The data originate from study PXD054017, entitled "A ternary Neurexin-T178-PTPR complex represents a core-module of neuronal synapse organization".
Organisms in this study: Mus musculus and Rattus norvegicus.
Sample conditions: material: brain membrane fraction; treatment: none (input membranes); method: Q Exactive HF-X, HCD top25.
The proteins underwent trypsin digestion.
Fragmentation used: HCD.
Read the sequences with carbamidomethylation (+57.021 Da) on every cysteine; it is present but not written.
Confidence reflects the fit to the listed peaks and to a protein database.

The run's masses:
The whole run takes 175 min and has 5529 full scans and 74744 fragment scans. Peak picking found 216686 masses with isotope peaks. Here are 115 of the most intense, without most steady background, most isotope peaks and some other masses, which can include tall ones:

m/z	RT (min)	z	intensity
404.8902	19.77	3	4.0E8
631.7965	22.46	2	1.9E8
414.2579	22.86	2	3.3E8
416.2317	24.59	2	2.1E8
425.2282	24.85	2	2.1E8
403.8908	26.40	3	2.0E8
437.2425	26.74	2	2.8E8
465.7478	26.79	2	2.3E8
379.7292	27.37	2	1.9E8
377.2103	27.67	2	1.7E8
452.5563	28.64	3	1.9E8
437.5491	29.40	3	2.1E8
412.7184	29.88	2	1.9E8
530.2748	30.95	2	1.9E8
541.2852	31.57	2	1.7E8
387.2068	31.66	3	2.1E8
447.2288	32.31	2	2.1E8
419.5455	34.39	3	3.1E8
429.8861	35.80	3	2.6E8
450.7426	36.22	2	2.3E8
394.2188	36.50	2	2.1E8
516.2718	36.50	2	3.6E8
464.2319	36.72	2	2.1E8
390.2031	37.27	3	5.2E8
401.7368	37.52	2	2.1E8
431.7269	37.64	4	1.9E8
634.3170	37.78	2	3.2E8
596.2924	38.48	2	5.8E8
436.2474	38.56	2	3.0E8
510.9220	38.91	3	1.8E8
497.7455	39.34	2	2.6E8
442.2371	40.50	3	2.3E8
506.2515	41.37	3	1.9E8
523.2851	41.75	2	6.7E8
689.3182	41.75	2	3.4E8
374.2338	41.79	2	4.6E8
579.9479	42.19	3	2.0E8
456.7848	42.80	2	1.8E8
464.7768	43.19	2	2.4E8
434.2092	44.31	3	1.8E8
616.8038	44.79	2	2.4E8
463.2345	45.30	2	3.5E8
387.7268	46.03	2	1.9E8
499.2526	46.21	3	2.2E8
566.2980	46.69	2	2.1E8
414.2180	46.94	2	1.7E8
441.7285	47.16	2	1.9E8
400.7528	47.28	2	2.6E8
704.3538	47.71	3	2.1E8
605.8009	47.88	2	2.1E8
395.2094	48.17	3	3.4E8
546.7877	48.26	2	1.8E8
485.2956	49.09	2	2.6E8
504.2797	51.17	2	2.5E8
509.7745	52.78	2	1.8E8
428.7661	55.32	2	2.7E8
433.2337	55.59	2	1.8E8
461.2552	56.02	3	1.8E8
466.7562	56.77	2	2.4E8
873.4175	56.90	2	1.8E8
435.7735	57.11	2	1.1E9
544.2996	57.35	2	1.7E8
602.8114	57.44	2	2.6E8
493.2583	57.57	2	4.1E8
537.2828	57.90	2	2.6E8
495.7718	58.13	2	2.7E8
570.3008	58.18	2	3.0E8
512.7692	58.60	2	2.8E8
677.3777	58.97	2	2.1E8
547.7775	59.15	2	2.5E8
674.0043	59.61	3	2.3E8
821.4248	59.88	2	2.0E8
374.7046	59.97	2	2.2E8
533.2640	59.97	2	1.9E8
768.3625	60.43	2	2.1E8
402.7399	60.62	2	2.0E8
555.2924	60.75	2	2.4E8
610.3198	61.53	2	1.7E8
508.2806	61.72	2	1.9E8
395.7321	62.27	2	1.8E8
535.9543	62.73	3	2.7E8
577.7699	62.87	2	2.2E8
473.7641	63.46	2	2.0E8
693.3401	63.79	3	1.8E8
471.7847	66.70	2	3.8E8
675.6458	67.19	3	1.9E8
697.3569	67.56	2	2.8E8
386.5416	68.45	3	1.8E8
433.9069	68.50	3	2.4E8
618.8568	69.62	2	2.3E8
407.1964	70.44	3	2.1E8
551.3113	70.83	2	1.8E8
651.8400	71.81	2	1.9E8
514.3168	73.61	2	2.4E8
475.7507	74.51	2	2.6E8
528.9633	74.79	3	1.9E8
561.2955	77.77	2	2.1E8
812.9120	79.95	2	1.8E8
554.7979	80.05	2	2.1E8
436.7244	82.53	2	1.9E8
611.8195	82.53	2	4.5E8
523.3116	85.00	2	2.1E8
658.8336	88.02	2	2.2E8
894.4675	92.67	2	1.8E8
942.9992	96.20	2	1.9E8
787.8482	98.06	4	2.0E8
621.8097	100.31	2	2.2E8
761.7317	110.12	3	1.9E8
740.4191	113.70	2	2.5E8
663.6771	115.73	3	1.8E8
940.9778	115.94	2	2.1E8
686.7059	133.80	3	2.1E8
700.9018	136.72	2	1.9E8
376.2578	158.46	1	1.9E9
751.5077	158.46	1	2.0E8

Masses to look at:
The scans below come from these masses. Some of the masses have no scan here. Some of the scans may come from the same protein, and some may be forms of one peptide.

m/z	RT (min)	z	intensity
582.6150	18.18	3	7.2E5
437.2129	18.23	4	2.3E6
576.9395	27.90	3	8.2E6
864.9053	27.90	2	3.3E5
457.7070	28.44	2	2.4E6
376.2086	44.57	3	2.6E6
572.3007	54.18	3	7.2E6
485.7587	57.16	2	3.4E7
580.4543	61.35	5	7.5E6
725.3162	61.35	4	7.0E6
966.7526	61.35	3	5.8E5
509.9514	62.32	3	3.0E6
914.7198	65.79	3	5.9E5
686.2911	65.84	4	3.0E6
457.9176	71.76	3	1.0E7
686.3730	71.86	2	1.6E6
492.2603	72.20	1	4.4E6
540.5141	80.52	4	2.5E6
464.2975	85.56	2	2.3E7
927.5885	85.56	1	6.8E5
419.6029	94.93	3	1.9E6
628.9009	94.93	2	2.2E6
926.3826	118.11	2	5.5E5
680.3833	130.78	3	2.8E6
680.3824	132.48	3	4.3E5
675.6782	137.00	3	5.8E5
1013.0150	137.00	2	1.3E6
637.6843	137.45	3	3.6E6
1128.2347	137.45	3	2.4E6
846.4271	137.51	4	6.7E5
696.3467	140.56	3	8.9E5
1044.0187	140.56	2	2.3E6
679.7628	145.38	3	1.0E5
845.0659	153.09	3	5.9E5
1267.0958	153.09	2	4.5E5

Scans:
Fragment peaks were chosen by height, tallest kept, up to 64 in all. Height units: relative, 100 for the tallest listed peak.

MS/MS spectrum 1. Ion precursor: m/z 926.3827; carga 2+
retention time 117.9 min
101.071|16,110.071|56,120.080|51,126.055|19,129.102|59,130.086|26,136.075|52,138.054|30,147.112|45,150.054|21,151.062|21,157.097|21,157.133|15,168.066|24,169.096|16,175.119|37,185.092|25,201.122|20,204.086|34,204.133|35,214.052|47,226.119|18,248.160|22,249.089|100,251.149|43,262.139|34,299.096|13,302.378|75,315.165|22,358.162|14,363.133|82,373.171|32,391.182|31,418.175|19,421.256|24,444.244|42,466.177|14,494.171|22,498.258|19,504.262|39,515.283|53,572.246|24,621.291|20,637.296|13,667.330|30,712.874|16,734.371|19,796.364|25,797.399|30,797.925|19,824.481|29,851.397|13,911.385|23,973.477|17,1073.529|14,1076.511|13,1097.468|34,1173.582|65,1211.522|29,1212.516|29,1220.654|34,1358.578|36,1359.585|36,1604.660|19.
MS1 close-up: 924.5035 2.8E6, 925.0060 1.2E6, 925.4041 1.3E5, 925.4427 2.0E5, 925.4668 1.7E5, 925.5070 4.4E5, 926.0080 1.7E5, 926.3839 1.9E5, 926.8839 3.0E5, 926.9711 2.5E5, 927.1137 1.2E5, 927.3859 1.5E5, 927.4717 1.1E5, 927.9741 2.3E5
Fragment ions: y1 +K = 147.112, y2 +D = 262.139, y3 +E = 391.182, y4 +I = 504.262, y5 +Y = 667.330, y6 +E = 796.364, y7 +D = 911.385, y8 +W = 1097.468, y9 +N = 1211.522, y10 +F = 1358.578, b2 +TM[+15.9949] = 249.089, b3 +N = 363.133, b4 +M = 494.171, y1-H2O = 129.102, y1-NH3 = 130.086, y3-H2O = 373.171, b2-CH4SO = 185.092, a4 = 466.177, internal-IED = 358.162, Imm-F = 120.080, Imm-Y = 136.075, y9 isotope = 1212.516, y10 isotope = 1359.585
Leading candidate: TM[+15.9949]NMFNWDEYIEDK, 99%
Source protein: Sodium channel protein type 2 subunit alpha (Scn2a, B1AWN6)

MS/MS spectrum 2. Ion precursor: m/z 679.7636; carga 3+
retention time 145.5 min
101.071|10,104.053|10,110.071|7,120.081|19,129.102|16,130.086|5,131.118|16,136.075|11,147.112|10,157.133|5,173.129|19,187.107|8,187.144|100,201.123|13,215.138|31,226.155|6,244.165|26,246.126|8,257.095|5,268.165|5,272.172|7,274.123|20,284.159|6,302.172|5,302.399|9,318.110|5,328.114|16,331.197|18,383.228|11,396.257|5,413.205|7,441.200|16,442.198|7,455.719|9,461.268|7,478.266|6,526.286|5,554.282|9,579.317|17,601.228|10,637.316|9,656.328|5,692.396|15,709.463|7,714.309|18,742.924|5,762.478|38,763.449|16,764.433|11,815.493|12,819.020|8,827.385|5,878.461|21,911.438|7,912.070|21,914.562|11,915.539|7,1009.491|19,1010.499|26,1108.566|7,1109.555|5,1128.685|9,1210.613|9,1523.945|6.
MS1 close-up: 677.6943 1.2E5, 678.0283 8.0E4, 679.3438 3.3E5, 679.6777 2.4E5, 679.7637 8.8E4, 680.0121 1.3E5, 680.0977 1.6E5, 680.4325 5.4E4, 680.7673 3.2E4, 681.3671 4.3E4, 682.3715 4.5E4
Fragment ions: y1 +K = 147.112, y4 +QSV = 461.268, y8 = 815.493, y9 +V = 914.562, y11 +TI = 1128.685, y15 = 1523.945, y15++ = 762.478, y16++ +I = 819.020, y18++ +SV = 912.070, b2 +TI = 215.138, b3 +S = 302.172, y1-H2O = 129.102, y1-NH3 = 130.086, b3-H2O = 284.159, b4-H2O = 383.228, a2 = 187.144, internal-IPG = 268.165, internal-PGLK = 396.257, Imm-Q = 101.071
Leading candidate: TISVIPGLKTIVGALIQSVK, 90%
Source protein: Sodium channel protein type 2 subunit alpha (Scn2a, B1AWN6) (or a close relative)
Likely interfering peptide: LCPDDLITVMDAITFSPK (3+, m/z 679.34): y2 = 244.165, b2 = 274.123, y3 = 331.197, y4 = 478.266, y5 = 579.317, b5 = 601.228, y6 = 692.396, b6 = 714.309, b7 = 827.385, y8 = 878.461, y9 = 1009.491, y10 = 1108.566

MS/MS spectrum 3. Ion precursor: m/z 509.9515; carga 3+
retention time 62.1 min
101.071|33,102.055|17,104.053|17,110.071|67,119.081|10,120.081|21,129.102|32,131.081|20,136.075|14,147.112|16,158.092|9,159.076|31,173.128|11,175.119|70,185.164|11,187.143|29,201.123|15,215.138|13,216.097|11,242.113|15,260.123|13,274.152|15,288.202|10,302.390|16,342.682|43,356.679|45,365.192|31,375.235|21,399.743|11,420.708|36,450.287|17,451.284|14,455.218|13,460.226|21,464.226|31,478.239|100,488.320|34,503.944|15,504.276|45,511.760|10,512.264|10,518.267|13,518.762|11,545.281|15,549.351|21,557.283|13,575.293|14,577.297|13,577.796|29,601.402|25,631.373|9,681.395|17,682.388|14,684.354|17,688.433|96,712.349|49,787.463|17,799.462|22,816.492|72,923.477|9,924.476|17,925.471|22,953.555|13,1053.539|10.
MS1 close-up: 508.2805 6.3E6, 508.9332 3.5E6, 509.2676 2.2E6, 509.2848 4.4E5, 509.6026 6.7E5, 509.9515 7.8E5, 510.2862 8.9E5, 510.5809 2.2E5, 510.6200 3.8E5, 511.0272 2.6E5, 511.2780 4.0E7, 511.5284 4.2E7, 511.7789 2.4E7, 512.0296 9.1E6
Fragment ions: y1 +R = 175.119, y2 +I = 288.202, y3 +S = 375.235, y4 +L = 488.320, y5 +L = 601.402, y6 +S = 688.433, y7 +Q = 816.492, y8 +H = 953.555, b4 = 478.239, b5 +P = 575.293, b6 +H = 712.349, b6++ = 356.679, b7++ +Q = 420.708, b8++ +S = 464.226, y1-NH3 = 158.092, y7-NH3 = 799.462, y7-H2O++ = 399.743, b4-H2O = 460.226, b5-H2O = 557.283, b8-H2O++ = 455.218, b9-H2O++ = 511.760, a6 = 684.354, precursor-H2O+++ = 503.944, precursor-NH3+++ = 504.276, internal-SL-CO = 173.128, internal-SL = 201.123, internal-QS = 216.097, Imm-Q = 101.071, Imm-H = 110.071, Imm-F = 120.081, b9-H2O++ isotope = 512.264
Leading candidate: RFSSPHQSLLSIR, 99%
Source protein: Sodium channel protein type 2 subunit alpha (Scn2a, B1AWN6)

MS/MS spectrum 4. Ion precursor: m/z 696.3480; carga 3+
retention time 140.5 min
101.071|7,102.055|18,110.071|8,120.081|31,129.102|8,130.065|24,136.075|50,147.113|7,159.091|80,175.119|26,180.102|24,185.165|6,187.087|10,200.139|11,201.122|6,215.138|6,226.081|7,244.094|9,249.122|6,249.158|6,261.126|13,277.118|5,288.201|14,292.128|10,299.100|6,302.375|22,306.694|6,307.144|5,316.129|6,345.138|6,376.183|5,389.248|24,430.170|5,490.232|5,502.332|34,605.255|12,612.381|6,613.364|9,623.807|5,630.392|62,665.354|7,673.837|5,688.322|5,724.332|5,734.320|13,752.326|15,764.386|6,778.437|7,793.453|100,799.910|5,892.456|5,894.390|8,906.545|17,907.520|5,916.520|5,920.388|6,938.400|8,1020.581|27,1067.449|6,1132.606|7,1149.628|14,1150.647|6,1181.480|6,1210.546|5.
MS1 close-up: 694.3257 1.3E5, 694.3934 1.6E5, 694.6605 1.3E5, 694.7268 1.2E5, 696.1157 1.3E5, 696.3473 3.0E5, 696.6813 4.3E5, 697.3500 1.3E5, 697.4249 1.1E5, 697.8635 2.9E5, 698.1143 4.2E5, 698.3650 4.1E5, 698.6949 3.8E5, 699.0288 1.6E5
Fragment ions: y1 +R = 175.119, y2 +L = 288.201, y3 +T = 389.248, y4 +L = 502.332, y5 +Q = 630.392, y6 +Y = 793.453, y7 +L = 906.545, y8 +N = 1020.581, y9 +E = 1149.628, b2 +LM[+15.9949] = 261.126, b4 +TQ = 490.232, b5 +D = 605.255, b6 +F = 752.326, b7 +W = 938.400, b8 +E = 1067.449, b9 +N = 1181.480, y5-H2O = 612.381, y5-NH3 = 613.364, y5-H2O++ = 306.694, y9-NH3 = 1132.606, b6-CH4SO = 688.322, b6-H2O = 734.320, b7-H2O = 920.388, a6 = 724.332, internal-LT = 215.138, internal-QD = 244.094, internal-YQ = 292.128, internal-WE = 316.129, internal-TQD = 345.138, internal-WEN = 430.170, Imm-Q = 101.071, Imm-E = 102.055, Imm-F = 120.081, Imm-Y = 136.075, Imm-W = 159.091, y9 isotope = 1150.647
Leading candidate: LM[+15.9949]TQDFWENLYQLTLR, 99%
Source protein: Sodium channel protein type 2 subunit alpha (Scn2a, B1AWN6) (or a close relative)

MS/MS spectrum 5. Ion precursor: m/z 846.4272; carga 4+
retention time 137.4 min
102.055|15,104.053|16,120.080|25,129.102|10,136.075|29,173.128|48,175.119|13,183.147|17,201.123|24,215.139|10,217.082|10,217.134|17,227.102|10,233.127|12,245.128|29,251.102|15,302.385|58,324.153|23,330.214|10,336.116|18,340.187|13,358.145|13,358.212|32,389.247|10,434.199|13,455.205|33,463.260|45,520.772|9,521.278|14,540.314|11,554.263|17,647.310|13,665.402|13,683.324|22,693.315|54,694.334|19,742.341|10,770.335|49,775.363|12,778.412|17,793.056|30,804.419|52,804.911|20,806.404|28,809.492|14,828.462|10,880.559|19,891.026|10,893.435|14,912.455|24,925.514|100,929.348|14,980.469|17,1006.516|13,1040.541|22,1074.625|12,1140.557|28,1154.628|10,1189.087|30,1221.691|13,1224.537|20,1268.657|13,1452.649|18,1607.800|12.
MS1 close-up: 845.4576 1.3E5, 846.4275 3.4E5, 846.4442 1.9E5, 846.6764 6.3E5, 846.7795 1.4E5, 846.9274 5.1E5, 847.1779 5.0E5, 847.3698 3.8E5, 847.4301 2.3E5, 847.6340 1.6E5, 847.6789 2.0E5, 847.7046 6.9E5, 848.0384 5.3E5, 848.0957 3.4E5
Fragment ions: y3 +NKK = 389.247, y5 +YI = 665.402, y6 +Y = 828.462, y7 +P = 925.514, y7++ = 463.260, y8 +D = 1040.541, y8++ = 520.772, y10 +DL = 1268.657, y13++ +PLE = 804.419, y15++ +SE = 912.455, y19++ = 1140.557, y20++ +P = 1189.087, y20+++ = 793.056, b2 +SL = 201.123, b7 = 778.412, b8 +D = 893.435, b9 +I = 1006.516, y1-H2O = 129.102, b5-H2O = 540.314, a2 = 173.128, internal-SE = 217.082, internal-PF-CO = 217.134, internal-PE = 227.102, internal-PF = 245.128, internal-PPE = 324.153, internal-YGD = 336.116, internal-EPL = 340.187, internal-PEM = 358.145, internal-LPF = 358.212, internal-PFIY = 521.278, internal-YYIN = 554.263, internal-PLEDLD = 683.324, internal-PFIYGD = 693.315, Imm-E = 102.055, Imm-M = 104.053, Imm-F = 120.080, Imm-Y = 136.075, y13++ isotope = 804.911
Leading candidate: SLPFIYGDIPPEMVSEPLEDLDPYYINKK, 90%
Source protein: Sodium channel protein type 2 subunit alpha (Scn2a, B1AWN6)

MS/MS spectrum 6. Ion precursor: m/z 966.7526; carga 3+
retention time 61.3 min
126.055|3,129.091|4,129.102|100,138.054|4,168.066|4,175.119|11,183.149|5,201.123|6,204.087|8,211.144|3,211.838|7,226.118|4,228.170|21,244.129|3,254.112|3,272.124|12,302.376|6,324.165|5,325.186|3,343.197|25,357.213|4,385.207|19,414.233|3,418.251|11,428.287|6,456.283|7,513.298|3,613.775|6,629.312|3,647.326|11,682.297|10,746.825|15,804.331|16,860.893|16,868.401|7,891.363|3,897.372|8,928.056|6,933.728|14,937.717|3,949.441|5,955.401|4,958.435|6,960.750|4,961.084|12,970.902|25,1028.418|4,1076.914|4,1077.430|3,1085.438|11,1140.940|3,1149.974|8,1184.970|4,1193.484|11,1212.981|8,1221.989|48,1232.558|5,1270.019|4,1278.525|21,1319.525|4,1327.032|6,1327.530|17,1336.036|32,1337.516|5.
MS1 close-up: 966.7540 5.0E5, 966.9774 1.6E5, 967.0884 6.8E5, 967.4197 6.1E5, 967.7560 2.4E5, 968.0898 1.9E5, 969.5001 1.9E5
Fragment ions: y1 +R = 175.119, y3 +SR = 418.251, y5 +ND = 647.326, y5++ = 324.165, y10++ = 613.775, y11++ +H = 682.297, y12++ +E = 746.825, y13++ +D = 804.331, y15++ +AD = 897.372, y16++ +F = 970.902, y17++ +D = 1028.418, y18++ +N = 1085.438, y19++ +E = 1149.974, y20++ +S = 1193.484, y21++ +G = 1221.989, y22++ +I = 1278.525, y23++ +D = 1336.036, y24+++ +K = 933.728, b2 +VK = 228.170, b3 +D = 343.197, b4 +I = 456.283, b5 +G = 513.298, b9 = 958.435, y5-H2O = 629.312, y18-NH3++ = 1076.914, y19-H2O++ = 1140.940, y20-NH3++ = 1184.970, y21-H2O++ = 1212.981, y22-NH3++ = 1270.019, y23-H2O++ = 1327.032, y23-NH3++ = 1327.530, b2-NH3 = 211.144, b3-H2O = 325.186, a4 = 428.287, precursor-H2O+++ = 960.750, precursor-NH3+++ = 961.084, internal-KD = 244.129, internal-KDI = 357.213, internal-KDIG = 414.233, y18-NH3++ isotope = 1077.430
Leading candidate: VKDIGSENDFADDEHSTFEDNDSRR, 99%
Source protein: Sodium channel protein type 2 subunit alpha (Scn2a, B1AWN6)

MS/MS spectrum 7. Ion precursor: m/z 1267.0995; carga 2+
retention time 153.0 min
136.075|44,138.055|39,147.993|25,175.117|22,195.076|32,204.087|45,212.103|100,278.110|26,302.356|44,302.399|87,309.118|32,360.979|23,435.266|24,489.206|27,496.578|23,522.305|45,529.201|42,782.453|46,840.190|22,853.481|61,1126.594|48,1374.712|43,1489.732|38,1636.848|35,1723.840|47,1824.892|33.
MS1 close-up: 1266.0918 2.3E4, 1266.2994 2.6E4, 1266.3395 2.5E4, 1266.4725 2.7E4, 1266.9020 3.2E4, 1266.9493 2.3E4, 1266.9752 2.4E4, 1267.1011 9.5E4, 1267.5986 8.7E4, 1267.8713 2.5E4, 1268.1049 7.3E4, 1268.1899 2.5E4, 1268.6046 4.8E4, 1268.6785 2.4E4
Fragment ions: y1 +R = 175.117, y3 +LF = 435.266, y4 +S = 522.305, y6 +FL = 782.453, y7 +A = 853.481, y9 +SW = 1126.594, y11 +TF = 1374.712, y12 +D = 1489.732, y14 +SF = 1723.840, y15 +T = 1824.892, b2 +NP = 212.103, b4 +NY = 489.206, b2-NH3 = 195.076, b3-NH3 = 309.118, b5-NH3 = 529.201, internal-NY = 278.110, Imm-Y = 136.075
Leading candidate: NPNYGYTSFDTFSWAFLSLFR, 99%
Source protein: Sodium channel protein type 2 subunit alpha (Scn2a, B1AWN6) (or a close relative)

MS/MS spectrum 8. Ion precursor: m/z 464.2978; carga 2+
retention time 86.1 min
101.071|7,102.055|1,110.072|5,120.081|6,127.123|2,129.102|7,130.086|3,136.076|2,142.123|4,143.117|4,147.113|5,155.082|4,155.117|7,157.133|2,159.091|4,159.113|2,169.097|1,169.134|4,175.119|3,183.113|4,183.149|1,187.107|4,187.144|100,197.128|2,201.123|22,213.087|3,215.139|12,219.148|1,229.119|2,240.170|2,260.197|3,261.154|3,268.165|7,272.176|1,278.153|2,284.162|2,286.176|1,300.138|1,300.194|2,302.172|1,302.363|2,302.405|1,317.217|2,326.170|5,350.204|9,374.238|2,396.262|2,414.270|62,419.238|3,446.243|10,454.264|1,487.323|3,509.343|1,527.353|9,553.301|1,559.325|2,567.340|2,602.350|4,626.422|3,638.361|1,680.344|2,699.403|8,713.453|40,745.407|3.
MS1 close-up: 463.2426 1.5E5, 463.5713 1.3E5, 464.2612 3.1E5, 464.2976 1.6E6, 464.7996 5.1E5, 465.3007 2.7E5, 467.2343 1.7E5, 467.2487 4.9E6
Compared with scan 2, the neutral mass is about 1109.69 Da lighter. The peaks in common include that scan's b2, b3 and y1.
Fragment ions: y1 +K = 147.113, y2 +L = 260.197, y3 +G = 317.217, y4 +P = 414.270, y5 +I = 527.353, y6 +V = 626.422, y7 +S = 713.453, b2 +TI = 215.139, b3 +S = 302.172, y1-H2O = 129.102, y1-NH3 = 130.086, y3-NH3 = 300.194, y4-H2O = 396.262, b2-H2O = 197.128, b3-H2O = 284.162, a2 = 187.144, internal-PG = 155.082, internal-SV-CO = 159.113, internal-SV-H2O = 169.097, internal-IS-H2O = 183.113, internal-SV = 187.107, internal-IS = 201.123, internal-IPG = 268.165
Leading candidate: TISVIPGLK, 99%
Source protein: Sodium channel protein type 2 subunit alpha (Scn2a, B1AWN6) (or a close relative)

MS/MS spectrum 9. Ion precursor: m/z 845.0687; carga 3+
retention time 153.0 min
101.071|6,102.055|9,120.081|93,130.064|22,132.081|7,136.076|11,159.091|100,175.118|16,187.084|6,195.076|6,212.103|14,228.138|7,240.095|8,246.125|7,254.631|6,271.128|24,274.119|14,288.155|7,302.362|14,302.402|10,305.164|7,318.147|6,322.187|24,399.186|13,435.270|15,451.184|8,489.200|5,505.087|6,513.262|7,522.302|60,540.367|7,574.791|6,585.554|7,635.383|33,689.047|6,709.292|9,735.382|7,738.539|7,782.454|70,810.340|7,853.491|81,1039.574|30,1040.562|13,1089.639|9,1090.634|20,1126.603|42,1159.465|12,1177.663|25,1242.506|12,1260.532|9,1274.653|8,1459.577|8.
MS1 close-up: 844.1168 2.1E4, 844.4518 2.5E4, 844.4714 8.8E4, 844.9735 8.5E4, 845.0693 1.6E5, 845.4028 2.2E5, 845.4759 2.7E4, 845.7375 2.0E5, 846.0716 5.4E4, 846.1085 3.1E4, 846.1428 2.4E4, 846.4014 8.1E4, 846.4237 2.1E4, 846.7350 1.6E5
The same neutral mass as scan 7, in a different charge state and at about the same time. Recurring here: scan 7's b2, y1, y3, y4, y6, y7 and y9.
Fragment ions: y1 +R = 175.118, y2 +F = 322.187, y3 +L = 435.270, y4 +S = 522.302, y5 +L = 635.383, y6 +F = 782.454, y7 +A = 853.491, y8 +W = 1039.574, y9 +S = 1126.603, b2 +NP = 212.103, b6 = 709.292, b7 +T = 810.340, b10 +SFD = 1159.465, y2-NH3 = 305.164, b2-NH3 = 195.076, b11-H2O = 1242.506, internal-SW-CO = 246.125, internal-SW = 274.119, internal-TSFD = 451.184, Imm-F = 120.081, Imm-Y = 136.076, Imm-W = 159.091, y8 isotope = 1040.562
Leading candidate: NPNYGYTSFDTFSWAFLSLFR, 99%
Source protein: Sodium channel protein type 2 subunit alpha (Scn2a, B1AWN6) (or a close relative)

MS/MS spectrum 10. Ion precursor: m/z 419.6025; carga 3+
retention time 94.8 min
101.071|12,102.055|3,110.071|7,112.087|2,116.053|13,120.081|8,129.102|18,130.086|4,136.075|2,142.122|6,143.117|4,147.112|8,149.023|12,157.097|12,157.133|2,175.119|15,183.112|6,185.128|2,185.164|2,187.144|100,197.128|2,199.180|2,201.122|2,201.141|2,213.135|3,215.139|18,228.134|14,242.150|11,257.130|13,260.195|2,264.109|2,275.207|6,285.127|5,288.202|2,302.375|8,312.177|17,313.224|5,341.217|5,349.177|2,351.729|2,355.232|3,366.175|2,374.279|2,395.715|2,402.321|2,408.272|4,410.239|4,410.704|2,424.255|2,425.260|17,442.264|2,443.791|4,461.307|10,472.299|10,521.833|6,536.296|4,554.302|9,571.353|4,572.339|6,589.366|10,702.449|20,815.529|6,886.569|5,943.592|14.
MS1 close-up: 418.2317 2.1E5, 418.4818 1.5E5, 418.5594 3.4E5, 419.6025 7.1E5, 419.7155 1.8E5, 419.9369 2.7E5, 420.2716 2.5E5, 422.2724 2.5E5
Fragment ions: y1 +K = 147.112, y2 +K = 275.207, y3 +V = 374.279, y4 +S = 461.307, y5 +Q = 589.366, y6 +I = 702.449, y6++ = 351.729, y7 +L = 815.529, y7++ = 408.272, y8 +A = 886.569, y8++ = 443.791, y9 +G = 943.592, y9++ = 472.299, y10++ +V = 521.833, b2 +TI = 215.139, b5 +VGA = 442.264, y1-H2O = 129.102, y1-NH3 = 130.086, y5-H2O = 571.353, y5-NH3 = 572.339, b2-H2O = 197.128, b5-H2O = 424.255, a2 = 187.144, internal-VG = 157.097, internal-AL-CO = 157.133, internal-AL = 185.128, internal-VGA = 228.134, internal-IQ = 242.150, internal-IVGA = 341.217, internal-LIQ = 355.232, Imm-Q = 101.071
Leading candidate: TIVGALIQSVKK, 99%
Source protein: Sodium channel protein type 2 subunit alpha (Scn2a, B1AWN6) (or a close relative)

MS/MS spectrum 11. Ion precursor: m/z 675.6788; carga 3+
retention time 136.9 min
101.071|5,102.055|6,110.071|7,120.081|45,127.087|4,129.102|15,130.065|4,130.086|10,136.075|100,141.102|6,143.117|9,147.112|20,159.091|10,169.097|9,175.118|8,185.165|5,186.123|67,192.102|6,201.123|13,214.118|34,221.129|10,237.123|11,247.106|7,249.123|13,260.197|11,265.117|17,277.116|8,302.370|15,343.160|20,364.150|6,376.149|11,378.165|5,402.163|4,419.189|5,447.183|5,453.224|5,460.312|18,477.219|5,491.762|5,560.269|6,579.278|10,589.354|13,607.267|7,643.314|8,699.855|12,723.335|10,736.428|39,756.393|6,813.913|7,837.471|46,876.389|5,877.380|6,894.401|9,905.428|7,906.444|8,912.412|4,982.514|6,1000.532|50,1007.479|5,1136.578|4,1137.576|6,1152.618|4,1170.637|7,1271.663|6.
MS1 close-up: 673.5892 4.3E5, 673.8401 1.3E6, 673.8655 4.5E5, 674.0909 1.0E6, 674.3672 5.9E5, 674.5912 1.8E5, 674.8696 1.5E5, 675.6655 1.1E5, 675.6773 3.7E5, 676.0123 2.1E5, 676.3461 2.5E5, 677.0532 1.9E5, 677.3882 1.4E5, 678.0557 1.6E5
Fragment ions: y1 +K = 147.112, y2 +I = 260.197, y4 +SL = 460.312, y5 +E = 589.354, y6 +F = 736.428, y7 +T = 837.471, y8 +Y = 1000.532, y10 +GI = 1170.637, b2 +NV = 214.118, b3 +E = 343.160, b5 +YT = 607.267, b8 +FTG = 912.412, y1-H2O = 129.102, y1-NH3 = 130.086, y8-H2O = 982.514, y8-H2O++ = 491.762, y10-H2O = 1152.618, b8-H2O = 894.401, b9-H2O = 1007.479, a2 = 186.123, a5 = 579.278, internal-SL = 201.123, internal-TF-CO = 221.129, internal-YT-CO = 237.123, internal-YT-H2O = 247.106, internal-TF = 249.123, internal-YT = 265.117, internal-FE = 277.116, internal-FES = 364.150, internal-TFE = 378.165, Imm-E = 102.055, Imm-F = 120.081, Imm-Y = 136.075
Leading candidate: NVEYTFTGIYTFESLIK, 99%
Source protein: Sodium channel protein type 2 subunit alpha (Scn2a, B1AWN6) (or a close relative)

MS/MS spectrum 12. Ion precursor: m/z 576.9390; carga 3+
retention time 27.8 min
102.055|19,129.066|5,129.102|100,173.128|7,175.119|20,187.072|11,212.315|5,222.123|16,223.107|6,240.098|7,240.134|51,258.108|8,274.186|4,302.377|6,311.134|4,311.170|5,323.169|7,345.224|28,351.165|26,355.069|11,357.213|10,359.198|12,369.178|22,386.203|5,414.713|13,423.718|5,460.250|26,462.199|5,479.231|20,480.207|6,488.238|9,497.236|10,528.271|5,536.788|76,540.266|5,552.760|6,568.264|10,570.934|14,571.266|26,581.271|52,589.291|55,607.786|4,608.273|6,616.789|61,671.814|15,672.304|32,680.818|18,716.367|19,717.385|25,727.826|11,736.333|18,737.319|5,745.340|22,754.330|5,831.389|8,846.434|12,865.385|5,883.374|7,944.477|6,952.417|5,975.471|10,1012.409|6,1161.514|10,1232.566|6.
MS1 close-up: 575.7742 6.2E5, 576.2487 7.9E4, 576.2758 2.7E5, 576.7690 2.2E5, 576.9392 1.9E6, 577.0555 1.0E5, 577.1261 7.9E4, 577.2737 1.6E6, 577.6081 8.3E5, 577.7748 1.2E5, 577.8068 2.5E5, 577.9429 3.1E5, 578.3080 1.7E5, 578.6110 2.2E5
Fragment ions: y1 +R = 175.119, y2 +V = 274.186, y3 +A = 345.224, y4 +D = 460.250, y5 +E = 589.291, y6 +K = 717.385, y6++ = 359.198, y7 +E = 846.434, y7++ = 423.718, y8 +E = 975.471, y8++ = 488.238, y9++ +E = 552.760, y10++ +G = 581.271, y11 +A = 1232.566, y11++ = 616.789, y12++ +Q = 680.818, y13++ +E = 745.340, b2 +[-17.0265]-QK = 240.134, b3 +E = 369.178, b4 +Q = 497.236, b5 +A = 568.264, b7 +GE = 754.330, b8 +E = 883.374, b9 +E = 1012.409, y7-H2O++ = 414.713, y11-H2O++ = 607.786, y12-H2O++ = 671.814, y12-NH3++ = 672.304, b2-H2O = 222.123, b2-NH3 = 223.107, b3-H2O = 351.165, b4-NH3 = 480.207, b6-NH3 = 608.273, b7-H2O = 736.333, precursor-H2O+++ = 570.934, precursor-NH3+++ = 571.266, internal-AG = 129.066, internal-GE = 187.072, internal-EQ-H2O = 240.098, internal-EQ = 258.108, internal-KEQ = 386.203, Imm-E = 102.055
Leading candidate: [-17.0265]-QKEQAGEEEKEDAVR, 99%
Source protein: Sodium channel protein type 2 subunit alpha (Scn2a, B1AWN6)

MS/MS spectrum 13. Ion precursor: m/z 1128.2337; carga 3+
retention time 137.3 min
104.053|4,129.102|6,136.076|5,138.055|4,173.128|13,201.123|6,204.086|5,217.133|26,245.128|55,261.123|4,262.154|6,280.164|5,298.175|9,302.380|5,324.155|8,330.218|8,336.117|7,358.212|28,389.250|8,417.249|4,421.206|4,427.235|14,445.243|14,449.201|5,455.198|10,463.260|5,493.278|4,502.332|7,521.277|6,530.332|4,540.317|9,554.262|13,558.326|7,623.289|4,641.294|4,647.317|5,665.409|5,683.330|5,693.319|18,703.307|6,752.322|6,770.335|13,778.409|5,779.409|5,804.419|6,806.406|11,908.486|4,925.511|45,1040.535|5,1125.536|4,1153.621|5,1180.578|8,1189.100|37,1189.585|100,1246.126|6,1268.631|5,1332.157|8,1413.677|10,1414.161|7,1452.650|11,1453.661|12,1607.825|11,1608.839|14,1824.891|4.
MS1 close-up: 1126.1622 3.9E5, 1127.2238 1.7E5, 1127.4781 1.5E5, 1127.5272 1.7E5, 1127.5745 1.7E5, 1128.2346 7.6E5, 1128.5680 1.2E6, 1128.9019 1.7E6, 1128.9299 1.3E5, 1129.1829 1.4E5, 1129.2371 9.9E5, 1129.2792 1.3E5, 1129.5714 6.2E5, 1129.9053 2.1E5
The same neutral mass as scan 5, at another charge and at about the same time. The peaks in common include that scan's b7, y3, y7, y7++, y8, y10, y13++ and y20++.
Fragment ions: y3 +NKK = 389.250, y4 +I = 502.332, y7 +PYY = 925.511, y7++ = 463.260, y8 +D = 1040.535, y9 +L = 1153.621, y10 +D = 1268.631, y13 +PLE = 1607.825, y13++ = 804.419, y20++ = 1189.100, b2 +SL = 201.123, b3 +P = 298.175, b4 +F = 445.243, b5 +I = 558.326, b7 +YG = 778.409, y1-H2O = 129.102, y7-NH3 = 908.486, y20-NH3++ = 1180.578, b3-H2O = 280.164, b4-H2O = 427.235, b5-H2O = 540.317, a2 = 173.128, a4 = 417.249, a5 = 530.332, internal-PPE = 324.155, internal-YGD = 336.117, internal-LPF = 358.212, internal-IYGD = 449.201, internal-PPEM = 455.198, internal-PFIY = 521.277, internal-YYIN = 554.262, internal-PPEMVS = 641.294, internal-PLEDLD = 683.330, internal-PFIYGD = 693.319, internal-PYYINK = 779.409, Imm-M = 104.053, Imm-Y = 136.076, y20++ isotope = 1189.585, y13 isotope = 1608.839
Leading candidate: SLPFIYGDIPPEMVSEPLEDLDPYYINKK, 99%
Source protein: Sodium channel protein type 2 subunit alpha (Scn2a, B1AWN6)

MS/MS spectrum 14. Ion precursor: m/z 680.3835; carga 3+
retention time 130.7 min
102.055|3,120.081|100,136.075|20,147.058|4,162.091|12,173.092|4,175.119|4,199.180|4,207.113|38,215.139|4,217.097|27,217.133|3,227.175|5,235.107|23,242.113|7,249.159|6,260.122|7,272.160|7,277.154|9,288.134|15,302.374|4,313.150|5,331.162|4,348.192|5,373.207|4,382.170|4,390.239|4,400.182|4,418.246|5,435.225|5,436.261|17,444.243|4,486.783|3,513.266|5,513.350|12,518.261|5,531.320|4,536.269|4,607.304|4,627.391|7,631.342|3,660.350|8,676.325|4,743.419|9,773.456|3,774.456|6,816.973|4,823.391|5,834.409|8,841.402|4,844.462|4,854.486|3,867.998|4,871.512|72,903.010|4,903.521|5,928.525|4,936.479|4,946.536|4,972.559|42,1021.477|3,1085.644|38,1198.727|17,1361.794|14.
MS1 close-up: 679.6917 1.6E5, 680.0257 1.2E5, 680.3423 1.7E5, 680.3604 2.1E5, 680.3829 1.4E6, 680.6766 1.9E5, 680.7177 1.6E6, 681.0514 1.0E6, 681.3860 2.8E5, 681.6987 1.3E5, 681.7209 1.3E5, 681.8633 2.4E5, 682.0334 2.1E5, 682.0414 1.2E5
Fragment ions: y4 = 513.350, y5 +N = 627.391, y6 +F = 774.456, y7 +P = 871.512, y7++ = 436.261, y8 +T = 972.559, y8++ = 486.783, y9 +L = 1085.644, y10 +I = 1198.727, y11 +Y = 1361.794, y13++ +AL = 773.456, y14++ +S = 816.973, y16++ +AT = 903.010, y17++ +S = 946.536, b2 +FS = 235.107, b8 = 841.402, y7-NH3 = 854.486, b2-H2O = 217.097, b3-H2O = 288.134, b8-H2O = 823.391, b9-H2O = 936.479, a2 = 207.113, internal-AT = 173.092, internal-IL-CO = 199.180, internal-LT = 215.139, internal-IL = 227.175, internal-SAT-H2O = 242.113, internal-LY-CO = 249.159, internal-SAT = 260.122, internal-SAL = 272.160, internal-LY = 277.154, internal-ATSA = 331.162, internal-ALY = 348.192, internal-TSAL = 373.207, internal-LYI = 390.239, internal-SALY = 435.225, Imm-F = 120.081, Imm-Y = 136.075, y16++ isotope = 903.521
Leading candidate: FSATSALYILTPFNPLRK, 50% or FSATSALYILTPFNPIRK, 50%
Leucine and isoleucine cannot be told apart here.
Source protein: Sodium channel protein type 2 subunit alpha (Scn2a, B1AWN6) (or a close relative)

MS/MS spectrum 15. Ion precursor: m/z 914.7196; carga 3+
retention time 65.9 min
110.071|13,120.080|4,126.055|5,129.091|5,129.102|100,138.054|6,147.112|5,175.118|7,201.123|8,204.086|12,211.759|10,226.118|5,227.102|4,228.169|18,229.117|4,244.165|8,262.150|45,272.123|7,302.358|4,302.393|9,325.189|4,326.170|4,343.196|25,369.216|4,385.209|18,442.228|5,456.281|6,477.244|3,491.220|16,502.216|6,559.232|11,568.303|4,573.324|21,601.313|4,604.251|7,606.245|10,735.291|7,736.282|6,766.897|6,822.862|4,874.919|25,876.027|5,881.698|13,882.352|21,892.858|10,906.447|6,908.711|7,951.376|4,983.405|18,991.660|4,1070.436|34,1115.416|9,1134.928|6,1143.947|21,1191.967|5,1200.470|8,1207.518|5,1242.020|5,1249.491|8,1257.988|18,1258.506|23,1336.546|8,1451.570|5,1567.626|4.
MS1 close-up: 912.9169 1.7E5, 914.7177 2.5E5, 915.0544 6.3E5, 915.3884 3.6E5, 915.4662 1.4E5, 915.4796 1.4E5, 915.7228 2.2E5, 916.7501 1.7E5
Against scan 6, the neutral mass is about 156.10 Da lighter. Recurring here: scan 6's b2, b3, b4 and y1. Moved by the same mass, divided by the ion's charge: that scan's y3 to 262.150 (y2 here), y5 to 491.220 (y4 here), y11++ to 604.251 (y10++ here), y16++ to 892.858 (y15++ here), y20++ to 1115.416 (y19++ here).
Fragment ions: y1 +R = 175.118, y2 +S = 262.150, y4 +ND = 491.220, y5 +D = 606.245, y6 +E = 735.291, y7 +F = 882.352, y8 +T = 983.405, y9 +S = 1070.436, y10++ +H = 604.251, y11 +E = 1336.546, y12 +D = 1451.570, y15++ +FAD = 892.858, y19++ = 1115.416, y20++ +G = 1143.947, y21++ +I = 1200.470, y22++ +D = 1257.988, y23+++ +K = 881.698, b2 +VK = 228.169, b3 +D = 343.196, b4 +I = 456.281, y20-H2O++ = 1134.928, y21-NH3++ = 1191.967, y22-NH3++ = 1249.491, b3-H2O = 325.189, b3-NH3 = 326.170, precursor-H2O+++ = 908.711, internal-DI-CO = 201.123, internal-DI = 229.117, Imm-H = 110.071, Imm-F = 120.080, y6 isotope = 736.282, y22++ isotope = 1258.506
Leading candidate: VKDIGSENDFADDEHSTFEDNDSR, 99%
Source protein: Sodium channel protein type 2 subunit alpha (Scn2a, B1AWN6)

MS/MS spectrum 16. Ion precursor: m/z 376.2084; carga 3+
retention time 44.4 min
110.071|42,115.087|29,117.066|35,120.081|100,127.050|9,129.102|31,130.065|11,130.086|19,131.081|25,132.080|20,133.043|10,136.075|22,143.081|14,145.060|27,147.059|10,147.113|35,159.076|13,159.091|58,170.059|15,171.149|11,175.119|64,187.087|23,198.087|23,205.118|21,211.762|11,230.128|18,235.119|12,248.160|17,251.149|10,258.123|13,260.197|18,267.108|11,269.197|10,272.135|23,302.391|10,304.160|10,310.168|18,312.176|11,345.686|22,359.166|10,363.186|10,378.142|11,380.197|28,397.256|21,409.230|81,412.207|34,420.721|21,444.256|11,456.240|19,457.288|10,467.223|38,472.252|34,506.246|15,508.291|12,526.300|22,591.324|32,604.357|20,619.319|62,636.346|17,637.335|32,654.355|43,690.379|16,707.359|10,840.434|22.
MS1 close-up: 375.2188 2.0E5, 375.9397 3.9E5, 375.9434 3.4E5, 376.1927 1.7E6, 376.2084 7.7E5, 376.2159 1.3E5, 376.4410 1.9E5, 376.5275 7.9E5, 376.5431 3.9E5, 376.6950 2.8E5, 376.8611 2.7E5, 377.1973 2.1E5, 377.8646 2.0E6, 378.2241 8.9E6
Fragment ions: y1 +R = 175.119, y2 +H = 312.176, y3 +P = 409.230, y3++ = 205.118, y4 +V = 508.291, b2 +RD = 272.135, b3 +S = 359.166, b4 +L = 472.252, b5 +F = 619.319, b5++ = 310.168, a4 = 444.256, a5 = 591.324, Imm-H = 110.071, Imm-F = 120.081
Leading candidate: RDSLFVPHR, 90%
Source protein: Sodium channel protein type 2 subunit alpha (Scn2a, B1AWN6) (or a close relative)

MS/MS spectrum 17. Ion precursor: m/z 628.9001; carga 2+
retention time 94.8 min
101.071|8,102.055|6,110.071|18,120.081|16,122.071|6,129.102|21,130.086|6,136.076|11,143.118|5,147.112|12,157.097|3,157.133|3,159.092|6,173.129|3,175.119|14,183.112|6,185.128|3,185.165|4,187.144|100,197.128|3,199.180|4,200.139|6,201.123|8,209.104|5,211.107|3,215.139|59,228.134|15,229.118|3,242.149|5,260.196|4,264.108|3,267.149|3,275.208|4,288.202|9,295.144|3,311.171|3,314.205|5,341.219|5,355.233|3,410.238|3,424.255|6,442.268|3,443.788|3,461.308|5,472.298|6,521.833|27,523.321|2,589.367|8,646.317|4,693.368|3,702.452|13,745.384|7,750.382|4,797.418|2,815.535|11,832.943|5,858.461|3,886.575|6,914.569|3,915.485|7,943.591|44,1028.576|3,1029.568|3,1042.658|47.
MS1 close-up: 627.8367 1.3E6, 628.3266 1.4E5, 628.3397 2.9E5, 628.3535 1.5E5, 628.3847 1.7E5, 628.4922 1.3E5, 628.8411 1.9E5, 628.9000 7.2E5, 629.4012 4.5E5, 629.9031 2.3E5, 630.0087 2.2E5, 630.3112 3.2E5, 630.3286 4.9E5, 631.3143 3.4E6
The same neutral mass as scan 10, in a different charge state and at about the same time. The peaks in common include that scan's y5, y6, y7, y8, y8++, y9, y9++ and y10++.
Fragment ions: y1 +K = 147.112, y2 +K = 275.208, y4 +SV = 461.308, y5 +Q = 589.367, y6 +I = 702.452, y7 +L = 815.535, y8 +A = 886.575, y8++ = 443.788, y9 +G = 943.591, y9++ = 472.298, y10 +V = 1042.658, y10++ = 521.833, b2 +TI = 215.139, b3 +V = 314.205, b5 +GA = 442.268, y1-H2O = 129.102, y1-NH3 = 130.086, b2-H2O = 197.128, b5-H2O = 424.255, a2 = 187.144, internal-VG = 157.097, internal-AL-CO = 157.133, internal-AL = 185.128, internal-VGA = 228.134, internal-IQ = 242.149, internal-IVGA = 341.219, internal-LIQ = 355.233, Imm-Q = 101.071
Leading candidate: TIVGALIQSVKK, 99%
Source protein: Sodium channel protein type 2 subunit alpha (Scn2a, B1AWN6) (or a close relative)

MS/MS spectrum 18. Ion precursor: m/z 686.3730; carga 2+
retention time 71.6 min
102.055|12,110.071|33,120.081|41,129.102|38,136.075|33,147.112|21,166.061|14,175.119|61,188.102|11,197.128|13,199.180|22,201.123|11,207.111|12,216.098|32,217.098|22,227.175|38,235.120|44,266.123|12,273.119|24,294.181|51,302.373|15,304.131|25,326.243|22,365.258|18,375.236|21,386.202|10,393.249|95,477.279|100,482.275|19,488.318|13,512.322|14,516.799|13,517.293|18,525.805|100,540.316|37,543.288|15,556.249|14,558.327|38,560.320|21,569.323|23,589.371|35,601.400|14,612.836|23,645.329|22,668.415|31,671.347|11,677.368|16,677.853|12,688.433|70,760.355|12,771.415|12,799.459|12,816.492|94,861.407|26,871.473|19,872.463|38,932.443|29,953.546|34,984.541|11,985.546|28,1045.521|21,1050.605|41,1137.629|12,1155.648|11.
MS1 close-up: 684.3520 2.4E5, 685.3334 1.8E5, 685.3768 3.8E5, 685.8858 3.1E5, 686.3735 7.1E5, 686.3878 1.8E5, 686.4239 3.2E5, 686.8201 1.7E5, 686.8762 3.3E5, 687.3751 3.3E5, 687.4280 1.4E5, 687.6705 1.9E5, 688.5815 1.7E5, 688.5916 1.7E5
Compared with scan 3, the neutral mass is about 156.10 Da lighter. Shared peaks include that scan's y1, y3, y4, y5, y6, y7 and y8. Moved by the same mass: scan 3's b6 to 556.249 (b5 here).
Fragment ions: y1 +R = 175.119, y3 +SI = 375.236, y4 +L = 488.318, y5 +L = 601.400, y6 +S = 688.433, y7 +Q = 816.492, y8 +H = 953.546, y8++ = 477.279, y9 +P = 1050.605, y9++ = 525.805, y10 +S = 1137.629, y10++ = 569.323, y11++ +S = 612.836, b5 = 556.249, y7-NH3 = 799.459, y9-H2O++ = 516.799, y9-NH3++ = 517.293, y10-H2O++ = 560.320, b2-H2O = 217.098, b3-H2O = 304.131, a2 = 207.111, precursor-H2O++ = 677.368, precursor-NH3++ = 677.853, internal-QS-CO = 188.102, internal-LL-CO = 199.180, internal-SL = 201.123, internal-QS = 216.098, internal-LL = 227.175, internal-PH = 235.120, internal-HQ = 266.123, Imm-H = 110.071, Imm-F = 120.081
Leading candidate: FSSPHQSLLSIR, 99%
Source protein: Sodium channel protein type 2 subunit alpha (Scn2a, B1AWN6)

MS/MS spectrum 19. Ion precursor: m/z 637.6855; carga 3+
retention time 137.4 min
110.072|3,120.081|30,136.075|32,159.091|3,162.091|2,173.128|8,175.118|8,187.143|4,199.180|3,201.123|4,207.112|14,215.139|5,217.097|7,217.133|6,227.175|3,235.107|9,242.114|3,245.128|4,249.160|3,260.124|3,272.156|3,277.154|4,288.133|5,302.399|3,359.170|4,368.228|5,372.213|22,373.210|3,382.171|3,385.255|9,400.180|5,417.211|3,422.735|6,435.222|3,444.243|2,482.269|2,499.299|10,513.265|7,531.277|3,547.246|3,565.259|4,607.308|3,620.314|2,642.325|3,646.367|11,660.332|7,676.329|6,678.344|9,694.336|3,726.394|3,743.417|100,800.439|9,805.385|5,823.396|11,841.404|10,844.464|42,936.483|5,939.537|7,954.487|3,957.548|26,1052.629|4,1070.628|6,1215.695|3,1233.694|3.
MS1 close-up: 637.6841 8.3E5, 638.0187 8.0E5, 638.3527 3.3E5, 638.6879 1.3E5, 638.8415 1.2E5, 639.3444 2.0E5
Fragment ions: y1 +R = 175.118, y3 +PL = 385.255, y4 +N = 499.299, y5 +F = 646.367, y6 +P = 743.417, y6++ = 372.213, y7 +T = 844.464, y7++ = 422.735, y8 +L = 957.548, y9 +I = 1070.628, y10 +Y = 1233.694, b2 +FS = 235.107, b6 = 565.259, b7 +L = 678.344, b8 +Y = 841.404, b9 +I = 954.487, y3-NH3 = 368.228, y4-NH3 = 482.269, y6-NH3 = 726.394, y8-H2O = 939.537, y9-H2O = 1052.629, y10-H2O = 1215.695, b2-H2O = 217.097, b3-H2O = 288.133, b6-H2O = 547.246, b7-H2O = 660.332, b8-H2O = 823.396, b9-H2O = 936.483, a2 = 207.112, internal-LT-CO = 187.143, internal-IL-CO = 199.180, internal-LT = 215.139, internal-PF-CO = 217.133, internal-IL = 227.175, internal-SAT-H2O = 242.114, internal-PF = 245.128, internal-LY-CO = 249.160, internal-SAT = 260.124, internal-SAL = 272.156, internal-LY = 277.154, internal-PFN = 359.170, internal-TSAL = 373.210, internal-SALY = 435.222, Imm-F = 120.081, Imm-Y = 136.075
Leading candidate: FSATSALYILTPFNPLR, 50% or FSATSALYILTPFNPIR, 50%
Leucine and isoleucine cannot be told apart here.
Source protein: Sodium channel protein type 2 subunit alpha (Scn2a, B1AWN6) (or a close relative)

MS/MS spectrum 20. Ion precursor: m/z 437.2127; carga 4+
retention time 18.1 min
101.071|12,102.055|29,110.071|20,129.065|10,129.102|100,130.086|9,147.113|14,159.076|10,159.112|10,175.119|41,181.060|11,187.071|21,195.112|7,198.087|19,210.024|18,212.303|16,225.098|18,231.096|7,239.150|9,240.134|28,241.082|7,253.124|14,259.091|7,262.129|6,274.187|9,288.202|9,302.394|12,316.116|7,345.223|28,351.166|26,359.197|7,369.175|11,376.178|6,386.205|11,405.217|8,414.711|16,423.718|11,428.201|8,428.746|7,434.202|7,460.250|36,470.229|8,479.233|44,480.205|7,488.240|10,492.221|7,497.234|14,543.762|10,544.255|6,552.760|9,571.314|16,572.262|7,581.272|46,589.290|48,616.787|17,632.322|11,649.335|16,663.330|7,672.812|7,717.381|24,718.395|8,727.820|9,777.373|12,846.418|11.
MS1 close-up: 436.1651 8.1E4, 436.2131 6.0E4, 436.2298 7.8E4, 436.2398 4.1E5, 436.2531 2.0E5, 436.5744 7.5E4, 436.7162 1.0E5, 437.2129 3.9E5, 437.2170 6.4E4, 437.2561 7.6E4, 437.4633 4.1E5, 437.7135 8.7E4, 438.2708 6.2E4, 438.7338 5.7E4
Compared with scan 12, the neutral mass is about 17.03 Da heavier. Shared peaks include that scan's y5, y6, y6++, y7++, y8++, y9++, y10++ and y11++. Moved by the same mass: that scan's b3 to 386.205.
Fragment ions: y1 +R = 175.119, y2 +V = 274.187, y3 +A = 345.223, y4 +D = 460.250, y5 +E = 589.290, y6 +K = 717.381, y6++ = 359.197, y7++ +E = 423.718, y8++ +E = 488.240, y9++ +E = 552.760, y10++ +G = 581.272, y11++ +A = 616.787, y13+++ +EQ = 497.234, b3 +QKE = 386.205, y5-NH3 = 572.262, y7-H2O++ = 414.711, y8-H2O++ = 479.233, b2-H2O = 239.150, b2-NH3 = 240.134, b3-NH3 = 369.175, b13-H2O++ = 727.820, a1 = 101.071, internal-AG = 129.065, internal-GE-CO = 159.076, internal-GE = 187.071, internal-EE-CO = 231.096, internal-EE-H2O = 241.082, internal-EE = 259.091, internal-GEE = 316.116, Imm-E = 102.055, y6 isotope = 718.395
Leading candidate: QKEQAGEEEKEDAVR, 99%
Source protein: Sodium channel protein type 2 subunit alpha (Scn2a, B1AWN6)

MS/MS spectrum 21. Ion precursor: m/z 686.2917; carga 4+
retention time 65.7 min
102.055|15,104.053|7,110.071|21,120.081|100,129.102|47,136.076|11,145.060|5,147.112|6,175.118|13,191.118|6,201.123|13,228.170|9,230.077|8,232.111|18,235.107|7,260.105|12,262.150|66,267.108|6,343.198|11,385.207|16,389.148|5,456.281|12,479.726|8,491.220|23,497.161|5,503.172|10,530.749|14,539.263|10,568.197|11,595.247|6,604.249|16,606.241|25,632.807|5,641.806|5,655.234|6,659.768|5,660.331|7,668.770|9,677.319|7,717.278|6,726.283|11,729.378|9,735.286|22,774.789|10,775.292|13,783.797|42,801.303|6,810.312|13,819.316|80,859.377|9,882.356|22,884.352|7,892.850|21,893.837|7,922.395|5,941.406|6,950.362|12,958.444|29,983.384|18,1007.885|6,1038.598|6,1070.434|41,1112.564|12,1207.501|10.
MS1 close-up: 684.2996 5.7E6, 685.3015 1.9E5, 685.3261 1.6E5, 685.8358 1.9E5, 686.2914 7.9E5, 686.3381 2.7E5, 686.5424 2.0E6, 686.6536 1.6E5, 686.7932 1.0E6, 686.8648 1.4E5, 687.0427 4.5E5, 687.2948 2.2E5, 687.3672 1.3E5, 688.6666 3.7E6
The same neutral mass as scan 15, at another charge and at about the same time. The peaks in common include that scan's y2, y4, y5, y6, y7, y9, y10++ and y15++.
Fragment ions: y1 +R = 175.118, y2 +S = 262.150, y4 +ND = 491.220, y5 +D = 606.241, y6 +E = 735.286, y7 +F = 882.356, y9 +ST = 1070.434, y10 +H = 1207.501, y10++ = 604.249, y11++ +E = 668.770, y12++ +D = 726.283, y13++ +D = 783.797, y14++ +A = 819.316, y15++ +F = 892.850, y16++ +D = 950.362, b2 +VK = 228.170, b3 +D = 343.198, b4 +I = 456.281, b7 +GSE = 729.378, b9 +ND = 958.444, b9++ = 479.726, y6-H2O = 717.278, y10-H2O++ = 595.247, y11-H2O++ = 659.768, y13-H2O++ = 774.789, y14-H2O++ = 810.312, internal-GS = 145.060, internal-ND = 230.077, internal-EH = 267.108, internal-DDEH = 497.161, Imm-E = 102.055, Imm-H = 110.071, Imm-F = 120.081, y13-H2O++ isotope = 775.292
Leading candidate: VKDIGSENDFADDEHSTFEDNDSR, 99%
Source protein: Sodium channel protein type 2 subunit alpha (Scn2a, B1AWN6)

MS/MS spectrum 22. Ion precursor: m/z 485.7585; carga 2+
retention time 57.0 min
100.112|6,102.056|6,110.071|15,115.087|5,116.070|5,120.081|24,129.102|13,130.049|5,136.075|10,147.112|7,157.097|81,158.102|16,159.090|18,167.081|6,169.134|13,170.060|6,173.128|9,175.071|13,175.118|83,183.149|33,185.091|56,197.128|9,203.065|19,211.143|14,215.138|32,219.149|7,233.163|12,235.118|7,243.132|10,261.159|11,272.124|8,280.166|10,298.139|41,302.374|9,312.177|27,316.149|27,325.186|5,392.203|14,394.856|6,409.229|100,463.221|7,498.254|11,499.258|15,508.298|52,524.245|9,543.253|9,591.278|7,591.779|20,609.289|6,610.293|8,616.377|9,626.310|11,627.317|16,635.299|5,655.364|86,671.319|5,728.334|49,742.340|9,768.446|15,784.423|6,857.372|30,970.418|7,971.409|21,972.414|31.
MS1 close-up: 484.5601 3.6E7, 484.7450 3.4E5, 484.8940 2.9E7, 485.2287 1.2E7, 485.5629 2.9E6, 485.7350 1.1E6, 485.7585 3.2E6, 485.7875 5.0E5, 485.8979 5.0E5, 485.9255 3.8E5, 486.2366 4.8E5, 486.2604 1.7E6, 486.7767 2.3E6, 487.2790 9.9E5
Compared with scan 16, this peptide measures about 156.10 Da lighter. The peaks in common include scan 16's y1, y2, y3 and y4. Moved by the same mass: that scan's b3 to 203.065 (b2 here), b4 to 316.149 (b3 here), b5 to 463.221 (b4 here).
Fragment ions: y1 +R = 175.118, y2 +H = 312.177, y3 +P = 409.229, y4 +V = 508.298, y5 +F = 655.364, y6 +L = 768.446, b2 +DS = 203.065, b3 +L = 316.149, b4 +F = 463.221, y3-NH3 = 392.203, b3-H2O = 298.139, a2 = 175.071, internal-VP-CO = 169.134, internal-VP = 197.128, internal-LF-CO = 233.163, internal-PH = 235.118, internal-LF = 261.159, Imm-H = 110.071, Imm-F = 120.081
Leading candidate: DSLFVPHR, 99%
Source protein: Sodium channel protein type 2 subunit alpha (Scn2a, B1AWN6) (or a close relative)
Likely interfering peptide: SPSPLNDDQWHR (3+, m/z 484.56): b2 = 185.091, b3 = 272.124, y3 = 498.254, y4 = 626.310, y7 = 970.418

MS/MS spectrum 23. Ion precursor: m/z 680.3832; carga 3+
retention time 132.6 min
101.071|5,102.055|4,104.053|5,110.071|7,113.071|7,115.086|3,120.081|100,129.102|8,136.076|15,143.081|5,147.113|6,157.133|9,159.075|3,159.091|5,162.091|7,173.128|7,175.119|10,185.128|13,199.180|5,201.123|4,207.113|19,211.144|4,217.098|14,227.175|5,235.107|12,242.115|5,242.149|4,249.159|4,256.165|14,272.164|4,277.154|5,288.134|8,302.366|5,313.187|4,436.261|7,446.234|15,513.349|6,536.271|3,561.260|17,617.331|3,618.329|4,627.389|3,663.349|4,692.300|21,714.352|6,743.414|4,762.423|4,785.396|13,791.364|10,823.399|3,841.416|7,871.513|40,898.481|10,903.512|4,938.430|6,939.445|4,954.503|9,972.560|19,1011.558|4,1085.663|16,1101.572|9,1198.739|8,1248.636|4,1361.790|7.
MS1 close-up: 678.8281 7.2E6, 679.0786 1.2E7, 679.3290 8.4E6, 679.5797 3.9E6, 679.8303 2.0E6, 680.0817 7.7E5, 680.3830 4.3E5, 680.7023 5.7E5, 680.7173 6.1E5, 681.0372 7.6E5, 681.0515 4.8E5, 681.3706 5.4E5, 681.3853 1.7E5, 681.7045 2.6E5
Fragment ions: y1 +K = 147.113, y4 +PLR = 513.349, y5 +N = 627.389, y7 +PF = 871.513, y7++ = 436.261, y8 +T = 972.560, y10 +IL = 1198.739, y11 +Y = 1361.790, b2 +FS = 235.107, b8 = 841.416, b9 +I = 954.503, y1-H2O = 129.102, b2-H2O = 217.098, b3-H2O = 288.134, b8-H2O = 823.399, a2 = 207.113, internal-AL-CO = 157.133, internal-SA = 159.075, internal-AL = 185.128, internal-IL-CO = 199.180, internal-PL = 211.144, internal-IL = 227.175, internal-LY-CO = 249.159, internal-SAL = 272.164, internal-LY = 277.154, Imm-F = 120.081, Imm-Y = 136.076
Leading candidate: FSATSALYILTPFNPLRK, 50% or FSATSALYILTPFNPIRK, 50%
Leucine and isoleucine cannot be told apart here.
Source protein: Sodium channel protein type 2 subunit alpha (Scn2a, B1AWN6) (or a close relative)

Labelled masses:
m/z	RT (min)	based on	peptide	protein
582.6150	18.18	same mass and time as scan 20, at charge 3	QKEQAGEEEKEDAVR	Scn2a
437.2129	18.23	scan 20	QKEQAGEEEKEDAVR	Scn2a
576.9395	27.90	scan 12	[-17.0265]-QKEQAGEEEKEDAVR	Scn2a
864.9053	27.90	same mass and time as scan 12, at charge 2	[-17.0265]-QKEQAGEEEKEDAVR	Scn2a
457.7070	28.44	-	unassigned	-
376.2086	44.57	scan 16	RDSLFVPHR	Scn2a (or a close relative)
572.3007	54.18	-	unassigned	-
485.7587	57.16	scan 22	DSLFVPHR	Scn2a (or a close relative)
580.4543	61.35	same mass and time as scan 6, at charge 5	VKDIGSENDFADDEHSTFEDNDSRR	Scn2a
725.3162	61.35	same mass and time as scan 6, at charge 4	VKDIGSENDFADDEHSTFEDNDSRR	Scn2a
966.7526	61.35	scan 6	VKDIGSENDFADDEHSTFEDNDSRR	Scn2a
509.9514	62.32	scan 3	RFSSPHQSLLSIR	Scn2a
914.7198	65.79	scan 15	VKDIGSENDFADDEHSTFEDNDSR	Scn2a
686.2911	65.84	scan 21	VKDIGSENDFADDEHSTFEDNDSR	Scn2a
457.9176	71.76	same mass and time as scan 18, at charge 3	FSSPHQSLLSIR	Scn2a
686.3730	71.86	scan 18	FSSPHQSLLSIR	Scn2a
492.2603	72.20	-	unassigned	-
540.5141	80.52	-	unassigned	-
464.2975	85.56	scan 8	TISVIPGLK	Scn2a (or a close relative)
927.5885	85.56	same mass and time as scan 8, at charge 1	TISVIPGLK	Scn2a (or a close relative)
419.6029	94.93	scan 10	TIVGALIQSVKK	Scn2a (or a close relative)
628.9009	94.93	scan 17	TIVGALIQSVKK	Scn2a (or a close relative)
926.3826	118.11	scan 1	TM[+15.9949]NMFNWDEYIEDK	Scn2a
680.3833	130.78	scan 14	FSATSALYILTPFNPLRK (I or L uncertain)	Scn2a (or a close relative)
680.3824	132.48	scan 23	FSATSALYILTPFNPLRK (I or L uncertain)	Scn2a (or a close relative)
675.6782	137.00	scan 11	NVEYTFTGIYTFESLIK	Scn2a (or a close relative)
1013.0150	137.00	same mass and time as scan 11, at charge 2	NVEYTFTGIYTFESLIK	Scn2a (or a close relative)
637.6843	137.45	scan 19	FSATSALYILTPFNPLR (I or L uncertain)	Scn2a (or a close relative)
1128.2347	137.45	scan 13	SLPFIYGDIPPEMVSEPLEDLDPYYINKK	Scn2a
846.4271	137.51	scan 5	SLPFIYGDIPPEMVSEPLEDLDPYYINKK	Scn2a
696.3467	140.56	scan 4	LM[+15.9949]TQDFWENLYQLTLR	Scn2a (or a close relative)
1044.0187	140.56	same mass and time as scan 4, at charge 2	LM[+15.9949]TQDFWENLYQLTLR	Scn2a (or a close relative)
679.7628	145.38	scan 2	TISVIPGLKTIVGALIQSVK	Scn2a (or a close relative)
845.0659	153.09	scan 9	NPNYGYTSFDTFSWAFLSLFR	Scn2a (or a close relative)
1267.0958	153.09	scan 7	NPNYGYTSFDTFSWAFLSLFR	Scn2a (or a close relative)

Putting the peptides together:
- Scans 1, 2, 3, 4, 5, 6, 7, 8, 9, 10, 11, 12, 13, 14, 15, 16, 17, 18, 19, 20, 21, 22 and 23: 17 peptides of Sodium channel protein type 2 subunit alpha (Scn2a, B1AWN6). These scans cover residues 61-89, 103-120, 157-173, 227-247, 310-323, 359-395, 510-524, 551-563 and 584-616 of its 2006 residues. 10 of the peptides could also come from a close relative.